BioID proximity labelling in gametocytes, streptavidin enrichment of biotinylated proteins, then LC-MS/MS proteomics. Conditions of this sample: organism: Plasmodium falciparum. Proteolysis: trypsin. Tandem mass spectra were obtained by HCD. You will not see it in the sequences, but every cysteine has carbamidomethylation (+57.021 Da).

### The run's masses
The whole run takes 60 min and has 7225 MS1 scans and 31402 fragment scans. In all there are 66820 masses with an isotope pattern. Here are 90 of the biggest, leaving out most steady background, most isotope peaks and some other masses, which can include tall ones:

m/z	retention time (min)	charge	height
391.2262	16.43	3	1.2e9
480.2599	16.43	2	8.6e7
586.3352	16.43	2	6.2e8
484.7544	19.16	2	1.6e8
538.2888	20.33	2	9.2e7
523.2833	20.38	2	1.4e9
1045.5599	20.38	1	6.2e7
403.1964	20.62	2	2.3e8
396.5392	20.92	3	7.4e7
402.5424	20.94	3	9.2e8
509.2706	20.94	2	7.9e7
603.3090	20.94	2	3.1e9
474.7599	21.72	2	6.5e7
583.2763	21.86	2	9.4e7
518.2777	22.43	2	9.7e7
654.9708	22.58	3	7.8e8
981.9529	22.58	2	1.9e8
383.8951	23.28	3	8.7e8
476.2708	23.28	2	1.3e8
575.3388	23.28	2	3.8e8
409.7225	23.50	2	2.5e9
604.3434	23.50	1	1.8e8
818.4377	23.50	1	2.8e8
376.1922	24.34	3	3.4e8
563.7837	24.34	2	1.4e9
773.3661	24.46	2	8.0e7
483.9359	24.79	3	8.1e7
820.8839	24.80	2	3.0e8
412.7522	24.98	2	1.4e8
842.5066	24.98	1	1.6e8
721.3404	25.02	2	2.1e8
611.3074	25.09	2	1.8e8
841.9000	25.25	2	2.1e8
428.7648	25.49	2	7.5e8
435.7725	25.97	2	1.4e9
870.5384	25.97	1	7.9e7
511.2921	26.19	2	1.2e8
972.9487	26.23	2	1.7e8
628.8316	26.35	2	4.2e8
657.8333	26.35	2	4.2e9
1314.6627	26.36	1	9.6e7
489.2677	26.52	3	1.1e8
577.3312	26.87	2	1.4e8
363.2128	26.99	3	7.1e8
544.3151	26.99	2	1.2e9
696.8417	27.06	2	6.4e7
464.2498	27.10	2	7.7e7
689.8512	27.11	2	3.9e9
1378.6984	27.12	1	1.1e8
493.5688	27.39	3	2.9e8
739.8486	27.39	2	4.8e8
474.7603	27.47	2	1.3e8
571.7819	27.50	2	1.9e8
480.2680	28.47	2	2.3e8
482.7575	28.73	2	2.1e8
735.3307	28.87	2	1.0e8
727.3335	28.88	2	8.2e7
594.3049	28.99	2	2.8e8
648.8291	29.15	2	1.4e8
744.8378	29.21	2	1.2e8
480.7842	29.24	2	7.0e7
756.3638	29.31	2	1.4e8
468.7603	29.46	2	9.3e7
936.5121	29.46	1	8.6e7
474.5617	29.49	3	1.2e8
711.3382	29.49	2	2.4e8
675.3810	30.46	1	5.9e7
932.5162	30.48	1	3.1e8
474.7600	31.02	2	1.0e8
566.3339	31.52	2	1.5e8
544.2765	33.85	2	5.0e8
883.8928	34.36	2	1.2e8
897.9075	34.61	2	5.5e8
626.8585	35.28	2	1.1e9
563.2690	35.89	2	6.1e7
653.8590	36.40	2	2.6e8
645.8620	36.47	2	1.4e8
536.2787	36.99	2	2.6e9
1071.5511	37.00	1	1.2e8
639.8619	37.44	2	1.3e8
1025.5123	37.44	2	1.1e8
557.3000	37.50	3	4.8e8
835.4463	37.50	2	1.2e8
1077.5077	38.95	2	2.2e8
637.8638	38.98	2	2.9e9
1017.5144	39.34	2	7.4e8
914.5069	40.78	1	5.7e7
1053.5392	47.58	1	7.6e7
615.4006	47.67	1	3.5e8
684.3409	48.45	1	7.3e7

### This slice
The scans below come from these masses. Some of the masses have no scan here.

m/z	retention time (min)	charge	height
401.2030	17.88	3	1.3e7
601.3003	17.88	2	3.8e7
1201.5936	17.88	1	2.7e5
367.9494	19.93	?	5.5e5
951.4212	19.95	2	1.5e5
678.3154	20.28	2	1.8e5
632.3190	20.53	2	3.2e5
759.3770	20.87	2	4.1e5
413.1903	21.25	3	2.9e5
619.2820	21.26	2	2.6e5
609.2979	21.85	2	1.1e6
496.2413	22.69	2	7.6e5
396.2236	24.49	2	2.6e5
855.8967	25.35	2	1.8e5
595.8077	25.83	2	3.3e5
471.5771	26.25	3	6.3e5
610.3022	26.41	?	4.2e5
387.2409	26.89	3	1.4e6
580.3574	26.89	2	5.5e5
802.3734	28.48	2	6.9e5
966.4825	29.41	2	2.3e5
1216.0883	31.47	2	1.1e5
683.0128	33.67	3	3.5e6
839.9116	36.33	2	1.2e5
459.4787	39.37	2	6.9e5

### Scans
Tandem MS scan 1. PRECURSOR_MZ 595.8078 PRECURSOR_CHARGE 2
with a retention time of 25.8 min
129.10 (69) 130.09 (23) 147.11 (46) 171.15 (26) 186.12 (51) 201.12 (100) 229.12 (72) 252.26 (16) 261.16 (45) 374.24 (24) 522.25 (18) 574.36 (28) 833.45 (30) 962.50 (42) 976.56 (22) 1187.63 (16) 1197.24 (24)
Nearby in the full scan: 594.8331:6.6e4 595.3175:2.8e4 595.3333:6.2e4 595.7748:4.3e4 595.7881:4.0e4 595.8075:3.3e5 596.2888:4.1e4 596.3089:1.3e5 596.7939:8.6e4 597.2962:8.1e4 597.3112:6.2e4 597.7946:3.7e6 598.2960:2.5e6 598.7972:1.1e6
Call: VEEMQSIINK
ID confidence: 99%
Fragment matches:
129.10 → y1-H2O
130.09 → y1-NH3
147.11 → y1
201.12 → a2
229.12 → b2
261.16 → y2
374.24 → y3
574.36 → y5
833.45 → y7
962.50 → y8

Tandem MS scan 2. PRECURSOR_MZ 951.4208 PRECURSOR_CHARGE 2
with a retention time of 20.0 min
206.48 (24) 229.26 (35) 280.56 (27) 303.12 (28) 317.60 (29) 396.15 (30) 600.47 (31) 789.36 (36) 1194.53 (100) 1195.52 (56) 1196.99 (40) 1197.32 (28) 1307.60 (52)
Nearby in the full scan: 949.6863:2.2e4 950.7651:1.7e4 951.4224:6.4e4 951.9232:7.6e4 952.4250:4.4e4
Call: ENTSYINQYNNSGGANR
ID confidence: 60%
Not ruled out: something unlisted 40%
Fragment matches:
789.36 → y8
1194.53 → y11
1307.60 → y12

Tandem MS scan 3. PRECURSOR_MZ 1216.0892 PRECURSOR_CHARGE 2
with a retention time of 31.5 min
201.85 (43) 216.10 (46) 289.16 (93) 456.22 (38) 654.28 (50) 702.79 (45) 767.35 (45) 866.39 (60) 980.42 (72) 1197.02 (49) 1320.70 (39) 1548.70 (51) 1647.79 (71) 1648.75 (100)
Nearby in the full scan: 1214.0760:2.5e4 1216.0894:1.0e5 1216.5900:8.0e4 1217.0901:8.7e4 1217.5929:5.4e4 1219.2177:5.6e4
Call: SGAINNNIVNNNLINNYNADNR
ID confidence: 90%
Fragment matches:
216.10 → b3
289.16 → y2
456.22 → int(INNN)
654.28 → b7-NH3
980.42 → y8
1647.79 → y14

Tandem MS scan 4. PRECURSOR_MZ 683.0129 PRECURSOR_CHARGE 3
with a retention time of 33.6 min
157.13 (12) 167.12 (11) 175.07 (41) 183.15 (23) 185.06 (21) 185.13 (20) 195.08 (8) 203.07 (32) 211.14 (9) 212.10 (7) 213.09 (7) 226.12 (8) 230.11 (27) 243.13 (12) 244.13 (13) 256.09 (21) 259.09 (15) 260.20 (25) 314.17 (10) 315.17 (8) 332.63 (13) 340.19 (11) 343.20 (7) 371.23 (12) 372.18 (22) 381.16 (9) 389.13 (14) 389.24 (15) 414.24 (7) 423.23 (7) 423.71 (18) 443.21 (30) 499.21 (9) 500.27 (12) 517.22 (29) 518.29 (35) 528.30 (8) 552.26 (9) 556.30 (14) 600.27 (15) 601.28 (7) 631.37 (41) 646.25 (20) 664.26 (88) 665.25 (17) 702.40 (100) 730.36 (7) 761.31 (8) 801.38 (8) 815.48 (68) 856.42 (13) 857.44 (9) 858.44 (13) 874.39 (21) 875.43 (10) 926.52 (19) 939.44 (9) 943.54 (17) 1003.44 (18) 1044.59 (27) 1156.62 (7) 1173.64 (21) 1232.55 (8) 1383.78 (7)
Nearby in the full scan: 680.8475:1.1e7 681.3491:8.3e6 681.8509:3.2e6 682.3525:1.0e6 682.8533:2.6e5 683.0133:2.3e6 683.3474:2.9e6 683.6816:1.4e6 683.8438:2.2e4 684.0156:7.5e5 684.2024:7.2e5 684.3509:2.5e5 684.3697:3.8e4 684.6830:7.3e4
Call: DSADKM(ox)PLETQLAIEEIK
ID confidence: 65%
Not ruled out: DSADKM(ox)PLETQLALEEIK 35%
Leucine and isoleucine cannot be told apart here.
Fragment matches for the leading candidate:
157.13 → int(LA-CO)
175.07 → a2
183.15 → int(PL-CO)
185.06 → b2-H2O
185.13 → int(LA)
203.07 → b2
211.14 → int(PL)
212.10 → int(TQ-H2O)
230.11 → int(TQ)
243.13 → int(LE)
244.13 → int(DK)
256.09 → b3-H2O
259.09 → int(EE)
260.20 → y2
314.17 → int(AIE)
315.17 → int(ADK)
332.63 → b6 2+
340.19 → int(PLE)
343.20 → y6-NH3 2+
371.23 → y3-H2O
372.18 → int(IEE)
381.16 → b7 2+
389.13 → b4
389.24 → y3
414.24 → int(TQLA)
443.21 → int(AIEE)
499.21 → b5-H2O
500.27 → y4-H2O
517.22 → b5
518.29 → y4
631.37 → y5
646.25 → b6-H2O
664.26 → b6
702.40 → y6
761.31 → b7
815.48 → y7
874.39 → b8
926.52 → y8-NH3
939.44 → b9-CH4SO
943.54 → y8
1003.44 → b9
1044.59 → y9
1156.62 → y10-NH3
1173.64 → y10
1232.55 → b11
1383.78 → y12

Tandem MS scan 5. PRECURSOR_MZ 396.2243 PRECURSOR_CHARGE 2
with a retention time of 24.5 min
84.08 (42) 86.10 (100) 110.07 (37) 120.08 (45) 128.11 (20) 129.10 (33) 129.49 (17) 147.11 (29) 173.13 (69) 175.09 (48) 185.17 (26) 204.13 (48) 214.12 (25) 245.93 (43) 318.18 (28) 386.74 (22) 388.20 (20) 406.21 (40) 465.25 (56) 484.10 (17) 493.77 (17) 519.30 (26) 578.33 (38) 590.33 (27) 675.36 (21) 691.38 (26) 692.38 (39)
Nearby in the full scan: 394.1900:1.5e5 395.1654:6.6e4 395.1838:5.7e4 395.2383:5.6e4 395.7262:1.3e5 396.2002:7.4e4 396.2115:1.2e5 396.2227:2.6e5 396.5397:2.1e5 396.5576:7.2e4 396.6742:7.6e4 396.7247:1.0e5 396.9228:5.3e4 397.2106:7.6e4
Call: VNIFNGK
ID confidence: 99%
Fragment matches:
84.08 → immonium K-NH3
86.10 → immonium L/I
120.08 → immonium F
129.10 → y1-H2O
147.11 → y1
204.13 → y2
214.12 → b2
318.18 → y3
465.25 → y4
578.33 → y5
675.36 → y6-NH3
692.38 → y6

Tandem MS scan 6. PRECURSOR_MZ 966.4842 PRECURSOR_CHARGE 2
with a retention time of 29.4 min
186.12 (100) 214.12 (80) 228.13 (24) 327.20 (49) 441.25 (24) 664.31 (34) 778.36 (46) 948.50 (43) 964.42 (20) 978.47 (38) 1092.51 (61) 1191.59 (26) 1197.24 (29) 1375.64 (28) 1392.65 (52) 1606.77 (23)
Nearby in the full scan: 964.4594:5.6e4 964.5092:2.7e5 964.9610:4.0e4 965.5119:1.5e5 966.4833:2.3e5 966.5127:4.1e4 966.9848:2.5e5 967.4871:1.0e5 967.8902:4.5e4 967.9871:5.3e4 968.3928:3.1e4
Call: NVINVNSVNSINSMNNAK
ID confidence: 99%
Fragment matches:
186.12 → a2
214.12 → b2
228.13 → int(IN)
327.20 → b3
441.25 → b4
664.31 → y6
778.36 → y7
978.47 → y9
1092.51 → y10
1191.59 → y11
1375.64 → y13-NH3
1392.65 → y13

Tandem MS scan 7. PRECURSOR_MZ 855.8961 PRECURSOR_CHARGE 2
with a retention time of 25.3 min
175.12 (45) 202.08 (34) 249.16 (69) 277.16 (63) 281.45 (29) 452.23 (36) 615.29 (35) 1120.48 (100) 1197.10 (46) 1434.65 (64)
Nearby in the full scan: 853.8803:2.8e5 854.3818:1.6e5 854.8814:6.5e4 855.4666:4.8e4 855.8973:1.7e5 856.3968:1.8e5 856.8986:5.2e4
Call: LYSNINNNYYYNR
ID confidence: 90%
Fragment matches:
175.12 → y1
249.16 → a2
277.16 → b2
452.23 → y3
615.29 → y4
1434.65 → y11

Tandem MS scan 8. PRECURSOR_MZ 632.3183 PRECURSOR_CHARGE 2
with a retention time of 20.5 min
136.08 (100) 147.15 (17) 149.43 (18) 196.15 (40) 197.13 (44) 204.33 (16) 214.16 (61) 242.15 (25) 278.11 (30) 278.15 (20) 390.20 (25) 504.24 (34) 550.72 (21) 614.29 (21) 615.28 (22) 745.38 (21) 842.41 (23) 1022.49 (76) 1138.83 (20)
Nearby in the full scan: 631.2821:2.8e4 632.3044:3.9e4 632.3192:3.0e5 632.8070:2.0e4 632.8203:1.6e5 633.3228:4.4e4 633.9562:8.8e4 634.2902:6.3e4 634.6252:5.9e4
Call: QIYNIQNNEK
ID confidence: 90%
Fragment matches:
136.08 → immonium Y
214.16 → a2
242.15 → b2
278.11 → int(YN)
390.20 → y3
504.24 → y4
614.29 → y5-H2O
615.28 → y5-NH3
745.38 → y6
842.41 → y7-NH3
1022.49 → y8

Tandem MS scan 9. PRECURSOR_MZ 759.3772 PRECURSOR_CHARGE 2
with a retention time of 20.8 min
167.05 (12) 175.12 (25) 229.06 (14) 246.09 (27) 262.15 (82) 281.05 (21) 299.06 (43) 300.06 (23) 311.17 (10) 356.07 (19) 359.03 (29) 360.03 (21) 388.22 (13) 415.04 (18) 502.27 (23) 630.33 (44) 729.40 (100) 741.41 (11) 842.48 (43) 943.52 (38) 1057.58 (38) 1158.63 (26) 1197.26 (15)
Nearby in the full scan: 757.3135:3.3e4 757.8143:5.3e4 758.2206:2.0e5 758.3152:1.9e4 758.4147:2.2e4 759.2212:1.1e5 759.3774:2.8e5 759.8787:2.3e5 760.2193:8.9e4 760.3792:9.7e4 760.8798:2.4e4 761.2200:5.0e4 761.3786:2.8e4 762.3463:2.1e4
Call: MNNTNTIVQNNVR
ID confidence: 99%
Fragment matches:
175.12 → y1
229.06 → b2-NH3
246.09 → b2
388.22 → y3
502.27 → y4
630.33 → y5
729.40 → y6
842.48 → y7
943.52 → y8
1057.58 → y9
1158.63 → y10

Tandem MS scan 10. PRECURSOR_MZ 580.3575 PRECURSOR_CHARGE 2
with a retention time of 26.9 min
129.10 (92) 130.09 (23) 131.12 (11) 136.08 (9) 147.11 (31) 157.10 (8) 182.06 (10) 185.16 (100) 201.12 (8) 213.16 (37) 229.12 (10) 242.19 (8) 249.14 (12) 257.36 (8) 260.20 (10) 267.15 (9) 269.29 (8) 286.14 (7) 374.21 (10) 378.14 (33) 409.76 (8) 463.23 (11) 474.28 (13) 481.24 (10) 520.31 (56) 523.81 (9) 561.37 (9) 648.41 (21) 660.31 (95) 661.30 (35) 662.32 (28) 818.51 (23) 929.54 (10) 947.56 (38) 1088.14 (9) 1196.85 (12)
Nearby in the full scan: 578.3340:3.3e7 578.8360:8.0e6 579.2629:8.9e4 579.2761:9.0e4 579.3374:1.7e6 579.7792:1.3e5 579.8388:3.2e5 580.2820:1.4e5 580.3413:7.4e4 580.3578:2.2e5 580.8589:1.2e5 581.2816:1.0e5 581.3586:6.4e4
Call: LVEGIKPYIK
ID confidence: 99%
Fragment matches:
129.10 → y1-H2O
130.09 → y1-NH3
136.08 → immonium Y
147.11 → y1
185.16 → a2
201.12 → int(VE-CO)
213.16 → b2
229.12 → int(VE)
242.19 → y2-H2O
260.20 → y2
286.14 → int(VEG)
374.21 → int(PYI)
409.76 → y7 2+
474.28 → y8 2+
520.31 → y4
523.81 → y9 2+
648.41 → y5
818.51 → y7
929.54 → y8-H2O
947.56 → y8

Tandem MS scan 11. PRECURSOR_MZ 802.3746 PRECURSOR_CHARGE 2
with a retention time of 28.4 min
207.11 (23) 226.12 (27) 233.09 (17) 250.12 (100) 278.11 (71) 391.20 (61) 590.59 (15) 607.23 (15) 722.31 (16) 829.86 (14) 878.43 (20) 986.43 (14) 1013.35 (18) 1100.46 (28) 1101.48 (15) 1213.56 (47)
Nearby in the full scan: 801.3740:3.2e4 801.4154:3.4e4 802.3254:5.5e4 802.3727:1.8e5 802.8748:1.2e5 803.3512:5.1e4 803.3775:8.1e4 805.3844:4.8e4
Call: NYIINTYNNMESK
ID confidence: 90%
Fragment matches:
250.12 → a2
278.11 → b2
391.20 → b3
722.31 → y6
986.43 → y8
1100.46 → y9
1213.56 → y10

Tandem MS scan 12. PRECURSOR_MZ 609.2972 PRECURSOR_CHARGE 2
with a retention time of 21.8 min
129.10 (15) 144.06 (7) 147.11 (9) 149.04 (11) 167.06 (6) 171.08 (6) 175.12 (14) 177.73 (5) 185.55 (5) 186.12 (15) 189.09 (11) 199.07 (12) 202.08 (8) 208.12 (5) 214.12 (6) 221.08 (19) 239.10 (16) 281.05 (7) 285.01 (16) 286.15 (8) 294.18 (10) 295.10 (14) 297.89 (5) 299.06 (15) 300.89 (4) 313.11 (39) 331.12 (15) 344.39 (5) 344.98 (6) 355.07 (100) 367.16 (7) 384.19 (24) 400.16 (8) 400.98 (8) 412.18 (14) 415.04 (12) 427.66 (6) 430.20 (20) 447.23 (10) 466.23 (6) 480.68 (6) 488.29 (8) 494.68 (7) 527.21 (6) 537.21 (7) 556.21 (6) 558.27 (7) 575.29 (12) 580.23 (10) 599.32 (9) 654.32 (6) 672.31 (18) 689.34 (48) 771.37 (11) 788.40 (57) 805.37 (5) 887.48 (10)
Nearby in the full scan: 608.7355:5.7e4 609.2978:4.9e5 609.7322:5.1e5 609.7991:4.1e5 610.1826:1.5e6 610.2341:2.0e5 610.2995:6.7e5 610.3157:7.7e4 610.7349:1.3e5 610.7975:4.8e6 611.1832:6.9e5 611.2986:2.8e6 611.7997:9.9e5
Call: ESNVVNQH(ox)FK
ID confidence: 90%
Fragment matches:
129.10 → y1-H2O
147.11 → y1
189.09 → a2
199.07 → b2-H2O
294.18 → y2
313.11 → b3-H2O
331.12 → b3
412.18 → b4-H2O
447.23 → y3
558.27 → y4-NH3
575.29 → y4
672.31 → y5-NH3
689.34 → y5
788.40 → y6
887.48 → y7

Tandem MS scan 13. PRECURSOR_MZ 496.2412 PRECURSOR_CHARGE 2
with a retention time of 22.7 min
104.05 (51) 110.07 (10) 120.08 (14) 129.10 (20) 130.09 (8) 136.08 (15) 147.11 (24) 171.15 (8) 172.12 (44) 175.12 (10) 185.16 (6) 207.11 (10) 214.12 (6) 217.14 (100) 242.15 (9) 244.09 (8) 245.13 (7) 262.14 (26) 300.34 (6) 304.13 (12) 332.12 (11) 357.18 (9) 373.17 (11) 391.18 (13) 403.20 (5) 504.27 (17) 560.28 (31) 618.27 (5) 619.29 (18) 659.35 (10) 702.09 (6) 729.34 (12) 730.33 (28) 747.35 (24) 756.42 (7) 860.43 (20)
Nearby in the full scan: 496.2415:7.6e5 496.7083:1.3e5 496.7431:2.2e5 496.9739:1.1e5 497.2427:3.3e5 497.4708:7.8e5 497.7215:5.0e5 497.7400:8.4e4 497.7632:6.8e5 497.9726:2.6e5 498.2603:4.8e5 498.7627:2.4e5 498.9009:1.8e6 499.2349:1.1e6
Call: MLQDLEDK
ID confidence: 99%
Fragment matches:
104.05 → immonium M
129.10 → y1-H2O
130.09 → y1-NH3
147.11 → y1
217.14 → a2
242.15 → int(LQ)
244.09 → int(QD)
245.13 → b2
262.14 → y2
357.18 → int(LQD)
373.17 → y3-H2O
391.18 → y3
504.27 → y4
619.29 → y5
729.34 → y6-H2O
730.33 → y6-NH3
747.35 → y6
860.43 → y7

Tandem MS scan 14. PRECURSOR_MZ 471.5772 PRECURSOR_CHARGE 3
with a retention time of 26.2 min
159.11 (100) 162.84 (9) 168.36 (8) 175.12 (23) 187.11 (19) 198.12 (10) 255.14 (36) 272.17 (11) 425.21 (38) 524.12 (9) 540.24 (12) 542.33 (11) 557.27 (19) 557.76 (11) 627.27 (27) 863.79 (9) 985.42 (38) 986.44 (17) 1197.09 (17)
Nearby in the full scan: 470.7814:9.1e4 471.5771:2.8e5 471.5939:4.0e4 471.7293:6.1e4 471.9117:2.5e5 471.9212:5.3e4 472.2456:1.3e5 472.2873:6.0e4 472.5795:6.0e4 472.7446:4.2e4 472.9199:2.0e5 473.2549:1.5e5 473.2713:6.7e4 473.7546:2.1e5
Call: SVLKGGPFSDSYR
ID confidence: 99%
Fragment matches:
159.11 → a2
175.12 → y1
187.11 → b2
425.21 → y3
540.24 → y4
542.33 → b6
557.27 → y10 2+
627.27 → y5
985.42 → y9

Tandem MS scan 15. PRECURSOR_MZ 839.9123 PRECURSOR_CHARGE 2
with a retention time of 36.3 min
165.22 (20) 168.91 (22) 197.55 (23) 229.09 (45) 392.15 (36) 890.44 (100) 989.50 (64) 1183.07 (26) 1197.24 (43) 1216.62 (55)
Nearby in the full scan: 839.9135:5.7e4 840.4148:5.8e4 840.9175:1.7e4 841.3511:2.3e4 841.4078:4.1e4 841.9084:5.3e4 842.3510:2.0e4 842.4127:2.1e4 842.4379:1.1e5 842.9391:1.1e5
Call: NNYANIVPFNDIER
ID confidence: 90%
Fragment matches:
229.09 → b2
392.15 → b3
890.44 → y7
989.50 → y8
1216.62 → y10

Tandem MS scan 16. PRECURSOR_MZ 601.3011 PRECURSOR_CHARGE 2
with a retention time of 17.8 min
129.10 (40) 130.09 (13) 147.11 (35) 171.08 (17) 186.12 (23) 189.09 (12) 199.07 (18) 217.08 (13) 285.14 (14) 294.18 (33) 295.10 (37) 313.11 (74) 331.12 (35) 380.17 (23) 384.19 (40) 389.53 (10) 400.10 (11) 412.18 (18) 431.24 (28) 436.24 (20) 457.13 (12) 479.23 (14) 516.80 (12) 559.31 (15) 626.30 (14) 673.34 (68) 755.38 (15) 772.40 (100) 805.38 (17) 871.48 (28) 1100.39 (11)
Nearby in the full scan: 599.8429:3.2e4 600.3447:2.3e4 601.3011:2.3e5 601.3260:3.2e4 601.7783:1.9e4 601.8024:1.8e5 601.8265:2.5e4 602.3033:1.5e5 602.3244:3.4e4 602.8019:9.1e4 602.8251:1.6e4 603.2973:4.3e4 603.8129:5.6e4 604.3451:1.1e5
Compared with scan 12, this peptide measures about 15.99 Da lighter. Shared peaks include that scan's b3, y1 and y2. Shifted by that mass: scan 12's y3 to 431.24, y4 to 559.31, y5 to 673.34, y6 to 772.40, y7 to 871.48.
Call: ESNVVNQHFK
ID confidence: 99%
Fragment matches:
129.10 → y1-H2O
130.09 → y1-NH3
147.11 → y1
189.09 → a2
199.07 → b2-H2O
217.08 → b2
294.18 → y2
313.11 → b3-H2O
331.12 → b3
380.17 → int(NQH)
412.18 → b4-H2O
431.24 → y3
436.24 → y7 2+
479.23 → int(VNQH)
559.31 → y4
673.34 → y5
755.38 → y6-NH3
772.40 → y6
871.48 → y7

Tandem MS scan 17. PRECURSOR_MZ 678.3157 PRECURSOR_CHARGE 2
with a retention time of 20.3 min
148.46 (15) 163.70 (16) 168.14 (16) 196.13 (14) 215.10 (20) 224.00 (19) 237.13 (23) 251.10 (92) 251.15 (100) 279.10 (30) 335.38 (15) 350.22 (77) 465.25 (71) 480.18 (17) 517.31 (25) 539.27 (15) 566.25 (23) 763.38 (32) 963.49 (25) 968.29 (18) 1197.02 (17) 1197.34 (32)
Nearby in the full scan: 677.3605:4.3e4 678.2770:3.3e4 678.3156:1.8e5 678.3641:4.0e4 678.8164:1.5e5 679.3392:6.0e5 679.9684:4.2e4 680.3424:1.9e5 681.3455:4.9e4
Call: DYNSLMDQNKK
ID confidence: 99%
Fragment matches:
251.10 → a2
279.10 → b2
480.18 → b4
517.31 → y4
539.27 → y9 2+
763.38 → y6
963.49 → y8

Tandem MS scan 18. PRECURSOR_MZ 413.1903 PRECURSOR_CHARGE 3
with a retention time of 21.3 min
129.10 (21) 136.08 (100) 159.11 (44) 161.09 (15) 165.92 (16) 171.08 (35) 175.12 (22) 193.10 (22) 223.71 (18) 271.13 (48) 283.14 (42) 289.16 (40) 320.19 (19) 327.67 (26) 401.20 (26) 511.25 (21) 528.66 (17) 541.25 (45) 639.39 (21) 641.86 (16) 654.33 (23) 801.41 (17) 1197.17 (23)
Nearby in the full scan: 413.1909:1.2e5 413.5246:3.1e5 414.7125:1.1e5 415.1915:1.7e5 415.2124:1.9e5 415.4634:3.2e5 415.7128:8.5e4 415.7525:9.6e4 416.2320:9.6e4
Call: ESGYFLHDNR
ID confidence: 99%
Fragment matches:
136.08 → immonium Y
175.12 → y1
271.13 → y4 2+
289.16 → y2
327.67 → y5 2+
401.20 → y6 2+
511.25 → y8 2+
541.25 → y4
654.33 → y5
801.41 → y6

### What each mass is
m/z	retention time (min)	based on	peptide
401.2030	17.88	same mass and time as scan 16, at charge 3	ESNVVNQHFK
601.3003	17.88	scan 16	ESNVVNQHFK
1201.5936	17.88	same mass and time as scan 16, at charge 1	ESNVVNQHFK
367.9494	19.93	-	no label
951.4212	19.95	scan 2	ENTSYINQYNNSGGANR (uncertain)
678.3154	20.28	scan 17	DYNSLMDQNKK
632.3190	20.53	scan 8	QIYNIQNNEK
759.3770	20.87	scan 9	MNNTNTIVQNNVR
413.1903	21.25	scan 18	ESGYFLHDNR
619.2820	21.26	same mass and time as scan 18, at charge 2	ESGYFLHDNR
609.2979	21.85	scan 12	ESNVVNQH(ox)FK
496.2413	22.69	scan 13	MLQDLEDK
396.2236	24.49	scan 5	VNIFNGK
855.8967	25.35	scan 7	LYSNINNNYYYNR
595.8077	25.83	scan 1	VEEMQSIINK
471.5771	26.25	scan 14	SVLKGGPFSDSYR
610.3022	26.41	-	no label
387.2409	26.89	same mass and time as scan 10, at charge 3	LVEGIKPYIK
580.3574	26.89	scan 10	LVEGIKPYIK
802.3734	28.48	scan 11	NYIINTYNNMESK
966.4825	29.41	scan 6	NVINVNSVNSINSMNNAK
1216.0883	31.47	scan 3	SGAINNNIVNNNLINNYNADNR
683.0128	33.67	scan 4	DSADKM(ox)PLETQLAIEEIK (I or L uncertain)
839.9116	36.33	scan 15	NNYANIVPFNDIER
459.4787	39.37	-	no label